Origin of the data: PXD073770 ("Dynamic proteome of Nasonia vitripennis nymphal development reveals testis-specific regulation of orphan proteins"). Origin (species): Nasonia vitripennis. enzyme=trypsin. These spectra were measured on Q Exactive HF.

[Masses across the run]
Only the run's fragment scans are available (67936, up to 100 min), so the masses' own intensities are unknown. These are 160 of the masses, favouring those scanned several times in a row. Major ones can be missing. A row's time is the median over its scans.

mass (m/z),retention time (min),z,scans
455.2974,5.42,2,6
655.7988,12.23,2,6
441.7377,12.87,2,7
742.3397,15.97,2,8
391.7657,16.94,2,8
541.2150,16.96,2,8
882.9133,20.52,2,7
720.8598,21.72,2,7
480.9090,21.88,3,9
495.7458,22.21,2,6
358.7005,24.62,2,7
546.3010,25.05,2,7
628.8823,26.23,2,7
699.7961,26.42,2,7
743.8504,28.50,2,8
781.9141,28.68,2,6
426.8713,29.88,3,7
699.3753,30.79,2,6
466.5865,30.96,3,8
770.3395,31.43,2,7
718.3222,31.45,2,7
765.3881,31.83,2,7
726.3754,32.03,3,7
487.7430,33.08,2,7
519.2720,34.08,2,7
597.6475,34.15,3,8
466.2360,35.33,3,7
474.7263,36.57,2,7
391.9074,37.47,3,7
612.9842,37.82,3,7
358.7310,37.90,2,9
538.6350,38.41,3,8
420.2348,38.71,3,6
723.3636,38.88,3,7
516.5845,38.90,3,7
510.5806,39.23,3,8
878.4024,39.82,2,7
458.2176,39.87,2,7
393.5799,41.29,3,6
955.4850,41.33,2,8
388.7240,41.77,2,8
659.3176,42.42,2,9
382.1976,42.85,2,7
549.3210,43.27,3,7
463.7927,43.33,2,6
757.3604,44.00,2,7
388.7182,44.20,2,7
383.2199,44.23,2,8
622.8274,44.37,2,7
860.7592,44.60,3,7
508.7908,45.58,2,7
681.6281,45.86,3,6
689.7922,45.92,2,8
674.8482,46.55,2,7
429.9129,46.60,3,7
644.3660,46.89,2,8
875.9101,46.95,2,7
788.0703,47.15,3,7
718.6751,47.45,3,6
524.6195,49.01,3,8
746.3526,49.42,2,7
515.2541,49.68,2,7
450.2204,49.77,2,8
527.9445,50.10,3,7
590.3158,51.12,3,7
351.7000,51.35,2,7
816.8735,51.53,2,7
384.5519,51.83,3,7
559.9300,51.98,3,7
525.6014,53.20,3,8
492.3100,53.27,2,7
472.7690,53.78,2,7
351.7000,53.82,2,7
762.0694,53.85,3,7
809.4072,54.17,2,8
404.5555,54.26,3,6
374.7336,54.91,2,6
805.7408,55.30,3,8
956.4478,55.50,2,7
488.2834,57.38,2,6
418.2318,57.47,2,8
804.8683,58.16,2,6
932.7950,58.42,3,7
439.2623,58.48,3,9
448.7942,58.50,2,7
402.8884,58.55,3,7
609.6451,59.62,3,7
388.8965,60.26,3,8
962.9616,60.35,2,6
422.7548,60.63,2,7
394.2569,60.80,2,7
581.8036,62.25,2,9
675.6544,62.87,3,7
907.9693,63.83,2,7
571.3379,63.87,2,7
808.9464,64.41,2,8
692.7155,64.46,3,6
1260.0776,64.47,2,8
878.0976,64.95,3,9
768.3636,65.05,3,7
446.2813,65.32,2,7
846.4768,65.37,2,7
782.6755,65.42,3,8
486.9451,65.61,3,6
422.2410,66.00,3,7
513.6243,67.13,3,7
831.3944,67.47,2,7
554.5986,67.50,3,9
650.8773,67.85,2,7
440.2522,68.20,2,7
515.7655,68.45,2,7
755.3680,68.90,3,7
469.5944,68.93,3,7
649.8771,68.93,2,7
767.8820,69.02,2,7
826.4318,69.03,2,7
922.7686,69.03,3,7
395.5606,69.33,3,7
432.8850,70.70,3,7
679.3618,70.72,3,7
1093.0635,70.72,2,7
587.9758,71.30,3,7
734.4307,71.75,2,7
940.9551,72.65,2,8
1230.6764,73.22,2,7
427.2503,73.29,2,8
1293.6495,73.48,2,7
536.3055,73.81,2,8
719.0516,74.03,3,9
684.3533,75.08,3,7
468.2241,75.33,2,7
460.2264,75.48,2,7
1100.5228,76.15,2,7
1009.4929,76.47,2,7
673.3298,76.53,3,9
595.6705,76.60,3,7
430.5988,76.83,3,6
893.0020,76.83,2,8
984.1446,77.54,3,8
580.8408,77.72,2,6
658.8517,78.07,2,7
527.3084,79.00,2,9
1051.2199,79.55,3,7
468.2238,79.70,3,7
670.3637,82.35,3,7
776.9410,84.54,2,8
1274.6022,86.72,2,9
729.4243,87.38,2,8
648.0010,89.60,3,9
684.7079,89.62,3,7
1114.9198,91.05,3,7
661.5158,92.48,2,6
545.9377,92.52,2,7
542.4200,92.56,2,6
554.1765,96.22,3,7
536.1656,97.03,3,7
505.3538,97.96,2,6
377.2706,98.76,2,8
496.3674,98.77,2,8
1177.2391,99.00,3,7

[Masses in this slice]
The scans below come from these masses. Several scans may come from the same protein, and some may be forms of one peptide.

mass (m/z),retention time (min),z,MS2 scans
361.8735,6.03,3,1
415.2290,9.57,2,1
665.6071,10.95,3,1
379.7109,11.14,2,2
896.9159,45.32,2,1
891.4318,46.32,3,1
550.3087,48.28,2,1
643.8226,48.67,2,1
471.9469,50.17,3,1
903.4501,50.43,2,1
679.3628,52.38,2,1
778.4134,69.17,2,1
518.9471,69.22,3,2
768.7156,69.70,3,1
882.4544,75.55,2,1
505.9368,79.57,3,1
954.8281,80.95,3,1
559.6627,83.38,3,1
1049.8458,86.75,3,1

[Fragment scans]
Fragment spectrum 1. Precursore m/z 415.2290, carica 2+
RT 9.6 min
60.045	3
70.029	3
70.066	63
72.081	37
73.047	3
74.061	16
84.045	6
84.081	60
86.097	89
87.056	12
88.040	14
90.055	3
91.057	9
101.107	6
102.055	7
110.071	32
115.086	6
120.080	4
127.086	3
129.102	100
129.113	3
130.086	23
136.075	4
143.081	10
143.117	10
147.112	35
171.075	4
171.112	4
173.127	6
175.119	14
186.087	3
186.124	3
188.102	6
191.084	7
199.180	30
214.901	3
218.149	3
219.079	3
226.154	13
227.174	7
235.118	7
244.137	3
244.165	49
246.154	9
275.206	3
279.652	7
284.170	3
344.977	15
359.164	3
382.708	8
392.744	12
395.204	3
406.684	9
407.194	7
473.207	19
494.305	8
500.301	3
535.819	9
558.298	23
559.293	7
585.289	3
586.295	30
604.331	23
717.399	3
Possible peptides: {"SRDNLPK": "99%"}
From: guanylate cyclase (A0A7M7G4L7)
Fragment matches:
- a(1), 60.05
- P immonium, 70.07
- K-NH3 immonium, 84.08
- L/I immonium, 86.10
- N immonium, 87.06
- D immonium, 88.04
- K immonium, 101.11
- y(1)-H2O, 129.10
- R immonium, 129.11
- y(1)-NH3, 130.09
- y(1), 147.11
- y(2)-H2O, 226.15
- b(2), 244.14
- y(2), 244.17
- b(3), 359.16
- b(4), 473.21
- a(5), 558.30
- b(5), 586.30

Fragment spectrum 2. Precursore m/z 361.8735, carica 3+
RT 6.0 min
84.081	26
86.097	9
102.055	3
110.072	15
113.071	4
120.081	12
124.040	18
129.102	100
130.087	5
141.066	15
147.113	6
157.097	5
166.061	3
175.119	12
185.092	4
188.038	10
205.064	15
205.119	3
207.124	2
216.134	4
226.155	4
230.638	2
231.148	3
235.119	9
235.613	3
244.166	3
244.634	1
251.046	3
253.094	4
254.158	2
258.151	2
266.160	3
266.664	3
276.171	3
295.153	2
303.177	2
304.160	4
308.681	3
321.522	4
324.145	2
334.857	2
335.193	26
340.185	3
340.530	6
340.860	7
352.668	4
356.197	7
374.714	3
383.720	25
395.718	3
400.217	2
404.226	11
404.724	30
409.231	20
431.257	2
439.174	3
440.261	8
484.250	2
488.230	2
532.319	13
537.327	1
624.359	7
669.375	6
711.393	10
Possible peptides: {"FKPSSKPHR": "99%"}
From: guanylate cyclase (A0A7M7G4L7)
Fragment matches:
- K-NH3 immonium, 84.08
- H immonium, 110.07
- F immonium, 120.08
- y(1), 175.12
- y(3)++, 205.12
- b(2), 276.17
- y(2)-NH3, 295.15
- y(6)++, 356.20
- y(7)-H2O++, 395.72
- int KPSS, 400.22
- y(7)++, 404.72
- y(3), 409.23
- y(4), 537.33
- y(5), 624.36
- y(6), 711.39

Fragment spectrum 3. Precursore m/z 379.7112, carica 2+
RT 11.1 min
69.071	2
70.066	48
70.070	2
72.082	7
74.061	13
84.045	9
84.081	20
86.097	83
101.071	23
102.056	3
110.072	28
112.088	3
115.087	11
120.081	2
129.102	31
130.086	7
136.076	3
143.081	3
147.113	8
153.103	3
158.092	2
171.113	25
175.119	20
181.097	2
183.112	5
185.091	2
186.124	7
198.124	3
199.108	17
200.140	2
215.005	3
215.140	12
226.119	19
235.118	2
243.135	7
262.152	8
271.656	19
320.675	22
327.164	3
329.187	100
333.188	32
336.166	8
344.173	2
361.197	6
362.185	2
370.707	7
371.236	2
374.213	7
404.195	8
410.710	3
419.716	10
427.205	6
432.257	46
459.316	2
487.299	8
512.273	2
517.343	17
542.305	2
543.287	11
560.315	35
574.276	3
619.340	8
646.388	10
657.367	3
Possible peptides: {"TPQVASR": "99%"}
From: peptidylprolyl isomerase (A0A7M7Q270)
Fragment matches:
- P immonium, 70.07
- V immonium, 72.08
- a(1), 74.06
- Q-NH3 immonium, 84.05
- Q immonium, 101.07
- R-NH3 immonium, 112.09
- y(1)-NH3, 158.09
- a(2), 171.11
- y(1), 175.12
- b(2)-H2O, 181.10
- int PQ-CO, 198.12
- b(2), 199.11
- int PQ, 226.12
- y(2), 262.15
- y(5)-H2O++, 271.66
- y(6)-NH3++, 320.68
- b(3), 327.16
- y(6)++, 329.19
- y(3), 333.19
- prec-H2O++, 370.71
- y(4), 432.26
- y(5)-H2O, 542.31
- y(5)-NH3, 543.29
- y(5), 560.32
- y(6), 657.37

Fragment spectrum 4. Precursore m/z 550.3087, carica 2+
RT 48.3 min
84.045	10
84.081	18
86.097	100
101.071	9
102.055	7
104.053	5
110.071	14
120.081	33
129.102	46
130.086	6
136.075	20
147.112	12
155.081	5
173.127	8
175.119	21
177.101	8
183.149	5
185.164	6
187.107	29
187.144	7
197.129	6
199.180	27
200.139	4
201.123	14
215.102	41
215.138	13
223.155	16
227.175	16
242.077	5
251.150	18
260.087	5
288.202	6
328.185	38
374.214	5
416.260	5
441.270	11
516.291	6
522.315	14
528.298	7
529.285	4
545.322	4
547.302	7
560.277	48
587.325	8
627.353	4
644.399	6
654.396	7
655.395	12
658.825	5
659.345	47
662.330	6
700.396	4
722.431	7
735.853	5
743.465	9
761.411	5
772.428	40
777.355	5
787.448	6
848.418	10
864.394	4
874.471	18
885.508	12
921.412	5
Possible peptides: {"DVILVGEQAR": "99%"}
From: guanylate cyclase (A0A7M7G4L7)
Fragment matches:
- E-H2O immonium, 84.05
- L/I immonium, 86.10
- Q immonium, 101.07
- E immonium, 102.06
- y(1), 175.12
- a(2), 187.11
- int IL-CO, 199.18
- b(2), 215.10
- int IL, 227.18
- b(3), 328.19
- y(3), 374.21
- b(4), 441.27
- y(5), 560.28
- y(6), 659.35
- y(7), 772.43
- y(8), 885.51

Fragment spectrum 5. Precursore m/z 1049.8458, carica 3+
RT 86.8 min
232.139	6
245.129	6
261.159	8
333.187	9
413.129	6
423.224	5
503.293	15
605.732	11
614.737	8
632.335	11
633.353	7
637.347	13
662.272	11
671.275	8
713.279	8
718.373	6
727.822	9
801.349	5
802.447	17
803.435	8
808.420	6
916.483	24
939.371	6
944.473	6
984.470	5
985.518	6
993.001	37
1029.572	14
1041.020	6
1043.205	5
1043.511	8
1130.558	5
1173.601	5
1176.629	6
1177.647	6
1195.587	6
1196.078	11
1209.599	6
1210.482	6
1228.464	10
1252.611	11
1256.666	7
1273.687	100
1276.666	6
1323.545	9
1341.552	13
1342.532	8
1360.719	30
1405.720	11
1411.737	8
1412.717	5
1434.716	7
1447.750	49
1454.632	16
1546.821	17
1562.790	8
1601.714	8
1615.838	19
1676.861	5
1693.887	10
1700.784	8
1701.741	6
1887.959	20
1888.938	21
Possible peptides: {"GQMVHC(cam)PESDSILFVSSPFLNGLEGLTGR": "99%"}
From: guanylate cyclase (A0A7M7G4L7)
Fragment matches:
- y(2), 232.14
- int PF, 245.13
- int LF, 261.16
- y(3), 333.19
- y(5), 503.29
- b(11)-H2O++, 605.73
- b(11)++, 614.74
- y(6), 632.34
- y(12)++, 637.35
- b(12)-H2O++, 662.27
- b(12)++, 671.28
- b(6), 713.28
- b(13)++, 727.82
- b(14)++, 801.35
- y(8), 802.45
- y(9), 916.48
- b(8), 939.37
- y(26)+++, 944.47
- y(10), 1029.57
- y(11), 1176.63
- y(23)-NH3++, 1209.60
- b(11), 1228.46
- y(12)-NH3, 1256.67
- y(12), 1273.69
- b(12)-H2O, 1323.55
- b(12), 1341.55
- y(13), 1360.72
- y(14), 1447.75
- b(13), 1454.63
- y(15), 1546.82
- b(14), 1601.71
- y(16)-NH3, 1676.86
- y(16), 1693.89
- b(15), 1700.78

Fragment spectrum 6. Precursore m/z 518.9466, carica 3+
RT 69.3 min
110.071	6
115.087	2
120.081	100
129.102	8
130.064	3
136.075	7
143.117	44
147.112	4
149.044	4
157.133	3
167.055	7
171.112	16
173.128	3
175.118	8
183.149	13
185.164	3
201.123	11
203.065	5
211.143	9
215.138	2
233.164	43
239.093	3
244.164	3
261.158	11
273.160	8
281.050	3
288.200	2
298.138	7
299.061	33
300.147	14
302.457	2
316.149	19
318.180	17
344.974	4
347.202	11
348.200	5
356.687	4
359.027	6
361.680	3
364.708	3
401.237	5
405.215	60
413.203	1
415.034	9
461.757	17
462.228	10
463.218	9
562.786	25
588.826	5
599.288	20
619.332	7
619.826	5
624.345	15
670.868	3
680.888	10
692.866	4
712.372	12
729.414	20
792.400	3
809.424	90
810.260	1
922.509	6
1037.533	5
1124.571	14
Possible peptides: {"GLFISDIPLHDATR": "99%"}
From: guanylate cyclase (A0A7M7G4L7)
Fragment matches:
- H immonium, 110.07
- F immonium, 120.08
- a(2), 143.12
- b(2), 171.11
- int IS-CO, 173.13
- y(1), 175.12
- int IP-CO, 183.15
- int IS, 201.12
- int SD, 203.07
- int IP, 211.14
- int LF-CO, 233.16
- int LF, 261.16
- int ISD-H2O, 298.14
- y(5)++, 300.15
- int ISD, 316.15
- b(3), 318.18
- y(3), 347.20
- int PLH, 348.20
- y(6)++, 356.69
- y(7)++, 405.22
- int SDIP, 413.20
- y(8)++, 461.76
- y(4), 462.23
- int FISD, 463.22
- y(10)++, 562.79
- y(5), 599.29
- y(11)++, 619.33
- y(12)++, 692.87
- y(6), 712.37
- y(7)-NH3, 792.40
- y(7), 809.42
- y(8), 922.51
- y(9), 1037.53
- y(10), 1124.57

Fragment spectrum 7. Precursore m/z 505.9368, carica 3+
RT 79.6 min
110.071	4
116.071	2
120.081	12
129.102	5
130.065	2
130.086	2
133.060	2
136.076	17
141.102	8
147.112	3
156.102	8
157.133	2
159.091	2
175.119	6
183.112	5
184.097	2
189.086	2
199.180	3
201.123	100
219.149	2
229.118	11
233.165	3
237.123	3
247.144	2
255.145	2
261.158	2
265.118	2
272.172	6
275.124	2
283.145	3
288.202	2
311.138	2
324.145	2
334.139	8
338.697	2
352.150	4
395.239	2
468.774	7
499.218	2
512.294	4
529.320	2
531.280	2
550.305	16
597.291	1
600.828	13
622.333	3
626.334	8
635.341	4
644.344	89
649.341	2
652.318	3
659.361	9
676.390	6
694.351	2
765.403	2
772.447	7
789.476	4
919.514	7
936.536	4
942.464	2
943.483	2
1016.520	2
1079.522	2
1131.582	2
Possible peptides: {"DISTYFLFTRPR": "99%"}
From: guanylate cyclase (A0A7M7G4L7)
Fragment matches:
- F immonium, 120.08
- Y immonium, 136.08
- y(1), 175.12
- int ST, 189.09
- a(2), 201.12
- b(2), 229.12
- int FL-CO, 233.17
- int TY-CO, 237.12
- y(2)-NH3, 255.15
- int FL, 261.16
- int TY, 265.12
- y(2), 272.17
- int YF-CO, 283.15
- int YF, 311.14
- int STY-H2O, 334.14
- y(5)++, 338.70
- int STY, 352.15
- y(6)++, 395.24
- y(7)++, 468.77
- int STYF, 499.22
- y(4)-NH3, 512.29
- y(4), 529.32
- y(8)++, 550.31
- y(9)++, 600.83
- y(10)-H2O++, 635.34
- y(10)++, 644.34
- y(5)-NH3, 659.36
- y(5), 676.39
- y(6)-NH3, 772.45
- y(6), 789.48
- y(7)-NH3, 919.51
- y(7), 936.54

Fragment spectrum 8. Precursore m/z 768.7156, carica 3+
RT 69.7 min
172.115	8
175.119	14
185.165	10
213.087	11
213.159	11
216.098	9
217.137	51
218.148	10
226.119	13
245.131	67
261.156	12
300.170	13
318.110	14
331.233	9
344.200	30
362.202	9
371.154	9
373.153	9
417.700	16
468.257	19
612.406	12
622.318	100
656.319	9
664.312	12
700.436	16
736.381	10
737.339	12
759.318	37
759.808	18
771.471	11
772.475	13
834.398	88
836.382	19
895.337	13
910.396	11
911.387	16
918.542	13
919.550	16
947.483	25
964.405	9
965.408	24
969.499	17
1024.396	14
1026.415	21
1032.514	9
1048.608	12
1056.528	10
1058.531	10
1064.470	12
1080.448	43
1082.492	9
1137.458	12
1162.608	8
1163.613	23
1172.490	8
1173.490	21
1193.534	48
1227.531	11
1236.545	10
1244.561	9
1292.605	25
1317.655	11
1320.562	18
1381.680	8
Possible peptides: {"QFYNDKADVYILPDPYNTK": "90%"}
From: guanylate cyclase (A0A7M7G4L7)
Fragment matches:
- y(3), 362.20
- y(7)++, 417.70
- y(5), 622.32
- y(6), 737.34
- y(7), 834.40
- y(8), 947.48
- b(8)-H2O, 964.41
- b(8)-NH3, 965.41
- b(9)-NH3, 1064.47
- b(10)-NH3, 1227.53
- b(10), 1244.56
Another precursor seems to contribute: GPAM(ox)DEFAGALQLAK/2 at m/z 767.88, with y(2) 218.15, b(3) 226.12, y(3) 331.23, b(4) 373.15, y(7) 700.44, y(8) 771.47, y(9) 918.54, y(11) 1162.61

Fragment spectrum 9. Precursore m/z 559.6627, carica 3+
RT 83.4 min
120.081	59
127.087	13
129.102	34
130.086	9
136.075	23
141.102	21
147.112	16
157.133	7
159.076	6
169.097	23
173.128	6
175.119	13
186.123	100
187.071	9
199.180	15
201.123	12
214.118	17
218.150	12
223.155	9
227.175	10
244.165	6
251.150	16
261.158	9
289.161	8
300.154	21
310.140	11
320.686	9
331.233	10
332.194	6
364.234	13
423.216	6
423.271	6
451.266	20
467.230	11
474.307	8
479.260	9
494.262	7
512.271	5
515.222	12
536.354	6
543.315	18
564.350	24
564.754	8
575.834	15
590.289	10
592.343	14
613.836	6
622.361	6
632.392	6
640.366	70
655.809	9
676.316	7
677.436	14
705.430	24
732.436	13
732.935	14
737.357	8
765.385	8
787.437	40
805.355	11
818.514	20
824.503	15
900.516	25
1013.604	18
Possible peptides: {"NVSLLHLIFPPDIAK": "99%"}
From: guanylate cyclase (A0A7M7G4L7)
Fragment matches:
- F immonium, 120.08
- y(1)-H2O, 129.10
- y(1)-NH3, 130.09
- y(1), 147.11
- a(2), 186.12
- int LL-CO, 199.18
- y(2)-NH3, 201.12
- b(2), 214.12
- y(2), 218.15
- int LH-CO, 223.16
- int LL, 227.18
- int LH, 251.15
- int IF, 261.16
- int PPD, 310.14
- y(6)++, 320.69
- y(3), 331.23
- int LLH, 364.23
- int SLLH, 451.27
- int PPDIA, 494.26
- y(5), 543.32
- y(10)++, 575.83
- y(6)-H2O, 622.36
- y(6), 640.37
- y(13)++, 732.44
- y(13)++ M+1, 732.94
- y(7), 787.44
- y(8), 900.52
- y(9), 1013.60
Another precursor seems to contribute: DAIILIFANK/2 at m/z 559.33, with b(2) 187.07, b(3) 300.15, y(3) 332.19, y(4) 479.26, y(5) 592.34, y(6) 705.43, y(7) 818.51

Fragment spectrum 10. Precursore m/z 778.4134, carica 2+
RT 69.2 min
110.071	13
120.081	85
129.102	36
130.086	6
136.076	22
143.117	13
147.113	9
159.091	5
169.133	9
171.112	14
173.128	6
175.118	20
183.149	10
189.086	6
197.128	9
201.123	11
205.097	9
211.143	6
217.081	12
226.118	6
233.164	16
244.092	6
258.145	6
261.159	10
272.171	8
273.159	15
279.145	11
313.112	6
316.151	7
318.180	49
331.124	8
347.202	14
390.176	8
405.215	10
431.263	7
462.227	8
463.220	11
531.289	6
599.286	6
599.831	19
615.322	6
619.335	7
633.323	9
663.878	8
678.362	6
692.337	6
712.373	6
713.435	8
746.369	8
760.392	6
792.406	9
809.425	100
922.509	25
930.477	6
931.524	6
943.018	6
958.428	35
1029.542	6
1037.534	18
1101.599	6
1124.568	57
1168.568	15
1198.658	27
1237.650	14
Possible peptides: {"GLFISDIPLHDATR at M+1": "99%"}
From: guanylate cyclase (A0A7M7G4L7)
Fragment matches:
- H immonium, 110.07
- F immonium, 120.08
- a(2), 143.12
- b(2), 171.11
- int IS-CO, 173.13
- y(1), 175.12
- int IP-CO, 183.15
- int IS, 201.12
- int IP, 211.14
- int LF-CO, 233.16
- int LF, 261.16
- int ISD, 316.15
- b(3), 318.18
- y(3), 347.20
- y(7)++, 405.22
- b(4), 431.26
- y(4), 462.23
- int FISD, 463.22
- y(5), 599.29
- y(11)++, 619.34
- b(6), 633.32
- y(6), 712.37
- y(7)-NH3, 792.41
- y(7), 809.43
- y(8), 922.51
- y(9), 1037.53
- y(10), 1124.57
- y(11), 1237.65

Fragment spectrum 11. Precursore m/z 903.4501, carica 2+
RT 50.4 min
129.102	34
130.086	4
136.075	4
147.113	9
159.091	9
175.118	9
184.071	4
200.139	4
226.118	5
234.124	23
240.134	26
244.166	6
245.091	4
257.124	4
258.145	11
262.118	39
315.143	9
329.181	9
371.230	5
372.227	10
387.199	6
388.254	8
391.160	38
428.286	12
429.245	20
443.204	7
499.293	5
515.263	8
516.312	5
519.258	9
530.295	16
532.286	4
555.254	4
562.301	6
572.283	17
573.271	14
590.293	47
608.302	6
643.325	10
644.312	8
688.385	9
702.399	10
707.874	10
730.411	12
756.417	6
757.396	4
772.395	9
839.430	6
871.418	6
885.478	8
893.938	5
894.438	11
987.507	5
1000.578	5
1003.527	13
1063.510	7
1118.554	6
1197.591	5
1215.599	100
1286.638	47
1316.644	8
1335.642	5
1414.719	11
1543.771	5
Possible peptides: {"NFEKAPDSWSLTGPQK at M+1": "99%"}
From: peptidylprolyl isomerase (A0A7M7Q270)
Fragment matches:
- y(1)-H2O, 129.10
- y(1)-NH3, 130.09
- y(1), 147.11
- W immonium, 159.09
- int KA, 200.14
- int PQ, 226.12
- a(2), 234.12
- b(2)-NH3, 245.09
- y(2)-NH3, 258.15
- b(2), 262.12
- int EKA, 329.18
- y(3), 372.23
- b(3), 391.16
- y(4), 429.25
- b(4), 519.26
- y(5), 530.30
- a(5), 562.30
- b(5)-H2O, 572.28
- b(5)-NH3, 573.27
- b(5), 590.29
- y(11)++, 608.30
- y(13)++, 707.87
- y(7), 730.41
- y(14)++, 772.40
- prec-H2O++, 893.94
- prec-NH3++, 894.44
- y(9), 1003.53
- y(10), 1118.55
- y(11)-H2O, 1197.59
- y(11), 1215.60
- y(12), 1286.64
- y(13), 1414.72
- y(14), 1543.77

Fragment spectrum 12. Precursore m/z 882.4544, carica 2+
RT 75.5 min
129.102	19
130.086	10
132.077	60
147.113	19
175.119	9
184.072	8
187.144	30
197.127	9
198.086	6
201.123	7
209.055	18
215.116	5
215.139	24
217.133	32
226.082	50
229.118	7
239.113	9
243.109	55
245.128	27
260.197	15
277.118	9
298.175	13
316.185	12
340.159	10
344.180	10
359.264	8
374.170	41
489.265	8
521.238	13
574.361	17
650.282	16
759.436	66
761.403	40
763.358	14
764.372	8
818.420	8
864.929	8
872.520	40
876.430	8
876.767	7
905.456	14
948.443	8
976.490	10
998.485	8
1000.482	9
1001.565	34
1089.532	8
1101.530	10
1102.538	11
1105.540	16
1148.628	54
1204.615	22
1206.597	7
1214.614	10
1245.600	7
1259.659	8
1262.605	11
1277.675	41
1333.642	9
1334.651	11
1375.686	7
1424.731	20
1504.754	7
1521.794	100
Possible peptides: {"NQPFEFELGQSQVIK": "99%"}
From: peptidylprolyl isomerase (A0A7M7Q270)
Fragment matches:
- y(1)-H2O, 129.10
- y(1)-NH3, 130.09
- y(1), 147.11
- a(2), 215.12
- int PF-CO, 217.13
- b(2)-NH3, 226.08
- b(2), 243.11
- int PF, 245.13
- y(2), 260.20
- int FE, 277.12
- b(3), 340.16
- y(3), 359.26
- int PFE, 374.17
- int PFEF, 521.24
- y(5), 574.36
- int PFEFE, 650.28
- y(7), 759.44
- y(13)++, 761.40
- y(8), 872.52
- y(9), 1001.57
- y(10), 1148.63
- y(11)-H2O, 1259.66
- y(11), 1277.68
- y(12), 1424.73
- y(13)-NH3, 1504.75
- y(13), 1521.79
Another precursor seems to contribute: TITLEVEASDTIENVK/2 at m/z 881.46, with b(2) 215.14, b(3) 316.19, y(4) 489.27, y(7) 818.42, y(8) 905.46, y(9) 976.49, y(10) 1105.54, y(12) 1333.64

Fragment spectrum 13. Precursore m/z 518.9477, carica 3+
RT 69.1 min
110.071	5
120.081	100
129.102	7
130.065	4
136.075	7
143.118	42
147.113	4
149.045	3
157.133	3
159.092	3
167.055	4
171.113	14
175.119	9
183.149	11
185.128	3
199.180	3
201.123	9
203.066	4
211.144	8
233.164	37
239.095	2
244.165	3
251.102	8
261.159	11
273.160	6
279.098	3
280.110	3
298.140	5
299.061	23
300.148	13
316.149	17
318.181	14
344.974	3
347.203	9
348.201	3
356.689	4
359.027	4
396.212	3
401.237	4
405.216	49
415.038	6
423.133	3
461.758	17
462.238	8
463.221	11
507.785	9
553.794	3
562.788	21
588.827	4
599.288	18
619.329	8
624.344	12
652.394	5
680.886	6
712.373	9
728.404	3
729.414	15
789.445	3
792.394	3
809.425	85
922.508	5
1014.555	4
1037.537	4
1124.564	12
Same precursor as scan 6 and at about the same time. Shared peaks include scan 6's y(7), y(7)++, y(8), y(8)++, y(9), y(10), y(10)++ and y(11)++.
Possible peptides: {"GLFISDIPLHDATR": "99%"}
From: guanylate cyclase (A0A7M7G4L7)
Fragment matches:
- H immonium, 110.07
- F immonium, 120.08
- a(2), 143.12
- b(2), 171.11
- y(1), 175.12
- int IP-CO, 183.15
- int IS, 201.12
- int SD, 203.07
- int IP, 211.14
- int LF-CO, 233.16
- int LF, 261.16
- int ISD-H2O, 298.14
- y(5)++, 300.15
- int ISD, 316.15
- b(3), 318.18
- y(3), 347.20
- int PLH, 348.20
- y(6)++, 356.69
- y(7)-H2O++, 396.21
- y(7)++, 405.22
- y(8)++, 461.76
- int FISD, 463.22
- y(10)++, 562.79
- y(5), 599.29
- y(11)++, 619.33
- y(6), 712.37
- y(7)-NH3, 792.39
- y(7), 809.43
- y(8), 922.51
- y(9), 1037.54
- y(10), 1124.56

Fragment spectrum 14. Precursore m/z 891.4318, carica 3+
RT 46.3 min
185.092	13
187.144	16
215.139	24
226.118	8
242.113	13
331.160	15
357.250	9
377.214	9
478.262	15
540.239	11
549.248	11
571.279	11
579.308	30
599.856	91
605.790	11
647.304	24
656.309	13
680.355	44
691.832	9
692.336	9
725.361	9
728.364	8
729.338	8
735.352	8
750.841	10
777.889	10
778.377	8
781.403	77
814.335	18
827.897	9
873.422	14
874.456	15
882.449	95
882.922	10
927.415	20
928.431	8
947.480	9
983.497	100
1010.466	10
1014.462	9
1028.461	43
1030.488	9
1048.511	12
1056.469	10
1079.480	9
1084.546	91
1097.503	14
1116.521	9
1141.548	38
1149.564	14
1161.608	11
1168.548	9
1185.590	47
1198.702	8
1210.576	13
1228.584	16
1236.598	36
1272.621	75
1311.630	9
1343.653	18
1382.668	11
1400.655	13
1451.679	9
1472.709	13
Possible peptides: {"ITPEHFSSEISTASTTTTTTTTTTR": "99%"}
From: guanylate cyclase (A0A7M7G4L7)
Fragment matches:
- a(2), 187.14
- b(2), 215.14
- y(3), 377.21
- y(4), 478.26
- b(10)++, 571.28
- y(5), 579.31
- b(11)-H2O++, 605.79
- b(12)-H2O++, 656.31
- y(6), 680.36
- b(13)-H2O++, 691.83
- b(13)-H2O++ M+1, 692.34
- b(6), 725.36
- b(14)-H2O++, 735.35
- y(7), 781.40
- y(8), 882.45
- y(9), 983.50
- b(9), 1028.46
- y(10), 1084.55
- b(10), 1141.55
- y(11), 1185.59
- b(11)-H2O, 1210.58
- b(11), 1228.58
- y(12), 1272.62
- y(13), 1343.65
- b(13), 1400.66

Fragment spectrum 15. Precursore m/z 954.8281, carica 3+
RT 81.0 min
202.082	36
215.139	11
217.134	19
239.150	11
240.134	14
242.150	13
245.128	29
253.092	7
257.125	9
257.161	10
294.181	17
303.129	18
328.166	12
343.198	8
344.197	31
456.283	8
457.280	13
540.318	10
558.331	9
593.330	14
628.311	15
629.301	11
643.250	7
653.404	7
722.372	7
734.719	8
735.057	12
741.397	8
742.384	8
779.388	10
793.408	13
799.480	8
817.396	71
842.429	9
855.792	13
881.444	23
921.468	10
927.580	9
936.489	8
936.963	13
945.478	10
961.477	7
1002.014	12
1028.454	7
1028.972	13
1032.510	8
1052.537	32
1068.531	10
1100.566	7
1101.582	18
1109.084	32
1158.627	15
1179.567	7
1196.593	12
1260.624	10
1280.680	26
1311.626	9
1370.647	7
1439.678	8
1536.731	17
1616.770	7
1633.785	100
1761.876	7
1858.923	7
Possible peptides: {"SNTPFVLTLQKPPGADQFQAEGLEFK": "99%"}
From: guanylate cyclase (A0A7M7G4L7)
Fragment matches:
- b(2), 202.08
- int LT, 215.14
- int PF-CO, 217.13
- int LQ, 242.15
- int PF, 245.13
- int QK, 257.16
- y(2), 294.18
- b(3), 303.13
- int TLQ, 343.20
- int PFV, 344.20
- int LTLQ, 456.28
- int PFVL, 457.28
- int PFVLT, 558.33
- y(5), 593.33
- b(6)-H2O, 628.31
- y(6), 722.37
- b(7)-H2O, 741.40
- b(7)-NH3, 742.38
- y(7), 793.41
- y(15)++, 817.40
- y(16)++, 881.44
- y(8), 921.47
- y(17)-NH3++, 936.96
- y(17)++, 945.48
- y(18)++, 1002.01
- y(19)++, 1052.54
- y(9), 1068.53
- y(20)-NH3++, 1100.57
- y(20)++, 1109.08
- y(10)-NH3, 1179.57
- y(10), 1196.59
- y(23)++, 1280.68
- y(11), 1311.63
- y(13), 1439.68
- y(14), 1536.73
- y(15)-NH3, 1616.77
- y(15), 1633.79
- y(16), 1761.88

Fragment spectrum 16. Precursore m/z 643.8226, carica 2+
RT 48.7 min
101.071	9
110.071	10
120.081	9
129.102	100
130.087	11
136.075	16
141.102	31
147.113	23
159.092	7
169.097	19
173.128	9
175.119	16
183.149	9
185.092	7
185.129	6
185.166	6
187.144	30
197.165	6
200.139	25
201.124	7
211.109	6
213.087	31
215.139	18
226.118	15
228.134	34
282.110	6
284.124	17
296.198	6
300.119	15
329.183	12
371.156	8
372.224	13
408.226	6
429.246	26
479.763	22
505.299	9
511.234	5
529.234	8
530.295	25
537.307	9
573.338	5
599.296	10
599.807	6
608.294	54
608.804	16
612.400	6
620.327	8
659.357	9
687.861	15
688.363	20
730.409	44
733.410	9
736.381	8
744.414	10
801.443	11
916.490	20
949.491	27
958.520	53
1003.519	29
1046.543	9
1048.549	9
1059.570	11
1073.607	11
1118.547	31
Possible peptides: {"APDSWSLTGPQK": "99%"}
From: peptidylprolyl isomerase (A0A7M7Q270)
Fragment matches:
- Q immonium, 101.07
- y(1)-H2O, 129.10
- y(1)-NH3, 130.09
- a(2), 141.10
- y(1), 147.11
- W immonium, 159.09
- b(2), 169.10
- int PDS-H2O, 282.11
- b(3), 284.12
- int PDS, 300.12
- b(4), 371.16
- y(3), 372.22
- y(4), 429.25
- y(5), 530.30
- y(11)-H2O++, 599.30
- y(7), 730.41
- y(8), 916.49
- y(9), 1003.52
- y(10), 1118.55

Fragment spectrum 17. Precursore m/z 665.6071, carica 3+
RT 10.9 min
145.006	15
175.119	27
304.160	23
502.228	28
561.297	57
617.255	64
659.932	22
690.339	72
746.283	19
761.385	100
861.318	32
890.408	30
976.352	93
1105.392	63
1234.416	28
Possible peptides: {"RTDEDEDDEEAEEKER": "99%"}
From: guanylate cyclase (A0A7M7G4L7)
Fragment matches:
- y(1), 175.12
- y(2), 304.16
- b(4), 502.23
- y(4), 561.30
- b(5), 617.26
- prec-NH3+++, 659.93
- y(5), 690.34
- b(6), 746.28
- y(6), 761.39
- b(7), 861.32
- y(7), 890.41
- b(8), 976.35
- b(9), 1105.39
- b(10), 1234.42

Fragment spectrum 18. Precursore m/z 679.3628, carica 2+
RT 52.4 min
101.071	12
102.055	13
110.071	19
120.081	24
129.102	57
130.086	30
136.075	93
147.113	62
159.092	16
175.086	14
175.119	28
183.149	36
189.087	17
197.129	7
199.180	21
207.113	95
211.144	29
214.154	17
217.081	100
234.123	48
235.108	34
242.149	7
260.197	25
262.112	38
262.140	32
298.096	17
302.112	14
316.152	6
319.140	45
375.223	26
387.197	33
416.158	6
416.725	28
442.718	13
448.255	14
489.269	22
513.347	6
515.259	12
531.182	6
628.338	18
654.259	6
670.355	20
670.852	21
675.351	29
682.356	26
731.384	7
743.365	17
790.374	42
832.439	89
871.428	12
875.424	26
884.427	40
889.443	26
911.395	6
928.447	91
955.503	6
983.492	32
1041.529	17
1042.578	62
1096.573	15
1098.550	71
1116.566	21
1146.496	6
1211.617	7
Possible peptides: {"SEVPLPTSASLEK": "50%"}
From: guanylate cyclase (A0A7M7G4L7), if the peptide is right
Fragment matches:
- E immonium, 102.06
- y(1)-H2O, 129.10
- y(1)-NH3, 130.09
- y(1), 147.11
- a(2), 189.09
- b(2), 217.08
- b(3), 316.15
- y(8)++, 416.73
- prec-H2O++, 670.36
- prec-NH3++, 670.85
- y(8), 832.44
- y(10), 1042.58
- b(12), 1211.62
Another precursor seems to contribute: AYIC(cam)HQDQEVDWNDLK/3 at m/z 678.64, with b(2) 235.11, y(2) 260.20, y(3) 375.22, y(4) 489.27, y(5) 675.35, y(6) 790.37, y(7) 889.44

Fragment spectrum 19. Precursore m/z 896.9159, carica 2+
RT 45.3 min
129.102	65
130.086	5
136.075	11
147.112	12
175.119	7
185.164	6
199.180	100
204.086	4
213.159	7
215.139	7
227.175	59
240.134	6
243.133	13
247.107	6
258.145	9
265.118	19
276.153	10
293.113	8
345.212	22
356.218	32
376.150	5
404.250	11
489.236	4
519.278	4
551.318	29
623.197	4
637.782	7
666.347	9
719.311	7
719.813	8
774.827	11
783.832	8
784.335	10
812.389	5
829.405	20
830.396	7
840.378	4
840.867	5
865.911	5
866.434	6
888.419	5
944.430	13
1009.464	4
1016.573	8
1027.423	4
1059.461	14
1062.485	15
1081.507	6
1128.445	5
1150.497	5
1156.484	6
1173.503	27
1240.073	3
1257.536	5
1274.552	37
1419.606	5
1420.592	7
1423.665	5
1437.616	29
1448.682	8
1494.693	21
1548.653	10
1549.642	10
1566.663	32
Possible peptides: {"IIEYTNDDYDFKEK": "99%"}
From: peptidylprolyl isomerase (A0A7M7Q270)
Fragment matches:
- y(1)-H2O, 129.10
- y(1)-NH3, 130.09
- Y immonium, 136.08
- y(1), 147.11
- a(2), 199.18
- int IE-CO, 215.14
- b(2), 227.18
- int IE, 243.13
- int YT-H2O, 247.11
- y(2)-H2O, 258.15
- int YT, 265.12
- y(2), 276.15
- int EY, 293.11
- b(3), 356.22
- y(3), 404.25
- b(4), 519.28
- y(4), 551.32
- y(10)++, 637.78
- y(5), 666.35
- y(11)++, 719.31
- y(11)++ M+1, 719.81
- y(12)-H2O++, 774.83
- y(12)++, 783.83
- y(12)++ M+1, 784.34
- y(6)-NH3, 812.39
- y(6), 829.41
- y(13)++, 840.38
- y(7), 944.43
- y(8), 1059.46
- y(9)-NH3, 1156.48
- y(9), 1173.50
- y(10)-NH3, 1257.54
- y(10), 1274.55
- y(11)-H2O, 1419.61
- y(11)-NH3, 1420.59
- y(11), 1437.62
- y(12)-H2O, 1548.65
- y(12)-NH3, 1549.64
- y(12), 1566.66

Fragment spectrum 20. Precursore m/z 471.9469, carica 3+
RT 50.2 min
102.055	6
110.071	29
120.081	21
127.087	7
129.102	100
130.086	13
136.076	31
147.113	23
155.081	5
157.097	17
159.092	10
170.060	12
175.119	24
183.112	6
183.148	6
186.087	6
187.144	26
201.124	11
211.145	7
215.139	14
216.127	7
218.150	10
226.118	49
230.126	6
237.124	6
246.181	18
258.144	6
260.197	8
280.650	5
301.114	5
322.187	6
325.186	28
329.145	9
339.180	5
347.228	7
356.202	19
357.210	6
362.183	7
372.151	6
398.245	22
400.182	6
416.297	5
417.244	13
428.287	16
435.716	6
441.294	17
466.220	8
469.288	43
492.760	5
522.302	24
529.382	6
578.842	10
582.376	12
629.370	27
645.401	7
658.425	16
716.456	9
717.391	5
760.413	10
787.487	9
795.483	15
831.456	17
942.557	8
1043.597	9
Possible peptides: {"GVTLTFHEILKR": "99%"}
From: guanylate cyclase (A0A7M7G4L7)
Fragment matches:
- E immonium, 102.06
- H immonium, 110.07
- F immonium, 120.08
- a(2), 129.10
- b(2), 157.10
- y(1), 175.12
- b(3), 258.14
- y(6)++, 398.25
- y(3), 416.30
- y(8)++, 522.30
- y(4), 529.38
- y(9)++, 578.84
- y(10)++, 629.37
- y(5), 658.43
- y(6), 795.48
- y(7), 942.56
- y(8), 1043.60

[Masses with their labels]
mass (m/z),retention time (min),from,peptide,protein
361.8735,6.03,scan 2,FKPSSKPHR,guanylate cyclase (A0A7M7G4L7)
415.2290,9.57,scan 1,SRDNLPK,guanylate cyclase (A0A7M7G4L7)
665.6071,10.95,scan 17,RTDEDEDDEEAEEKER,guanylate cyclase (A0A7M7G4L7)
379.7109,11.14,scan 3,TPQVASR,peptidylprolyl isomerase (A0A7M7Q270)
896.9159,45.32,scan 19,IIEYTNDDYDFKEK,peptidylprolyl isomerase (A0A7M7Q270)
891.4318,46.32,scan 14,ITPEHFSSEISTASTTTTTTTTTTR,guanylate cyclase (A0A7M7G4L7)
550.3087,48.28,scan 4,DVILVGEQAR,guanylate cyclase (A0A7M7G4L7)
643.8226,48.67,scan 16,APDSWSLTGPQK,peptidylprolyl isomerase (A0A7M7Q270)
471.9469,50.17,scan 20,GVTLTFHEILKR,guanylate cyclase (A0A7M7G4L7)
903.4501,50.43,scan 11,NFEKAPDSWSLTGPQK at M+1,peptidylprolyl isomerase (A0A7M7Q270)
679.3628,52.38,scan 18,SEVPLPTSASLEK (only a guess),"guanylate cyclase (A0A7M7G4L7), if the peptide is right"
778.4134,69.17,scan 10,GLFISDIPLHDATR at M+1,guanylate cyclase (A0A7M7G4L7)
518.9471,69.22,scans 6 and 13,GLFISDIPLHDATR,guanylate cyclase (A0A7M7G4L7)
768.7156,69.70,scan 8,QFYNDKADVYILPDPYNTK,guanylate cyclase (A0A7M7G4L7)
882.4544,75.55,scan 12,NQPFEFELGQSQVIK,peptidylprolyl isomerase (A0A7M7Q270)
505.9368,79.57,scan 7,DISTYFLFTRPR,guanylate cyclase (A0A7M7G4L7)
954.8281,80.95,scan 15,SNTPFVLTLQKPPGADQFQAEGLEFK,guanylate cyclase (A0A7M7G4L7)
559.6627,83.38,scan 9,NVSLLHLIFPPDIAK,guanylate cyclase (A0A7M7G4L7)
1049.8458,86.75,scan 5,GQMVHC(cam)PESDSILFVSSPFLNGLEGLTGR,guanylate cyclase (A0A7M7G4L7)

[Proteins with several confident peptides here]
- Scans 1, 2, 4, 5, 6, 7, 8, 9, 10, 13, 14, 15, 17 and 20: 12 peptides of guanylate cyclase (A0A7M7G4L7). These scans cover residues 27-35, 231-249, 255-295, 352-454, 484-498 and 672-678 of its 722 residues. Scan 18 may belong here too.
- Scans 3, 11, 12, 16 and 19: 5 peptides of peptidylprolyl isomerase (A0A7M7Q270). These scans cover residues 26-32, 54-68, 231-246 and 276-289 of its 461 residues.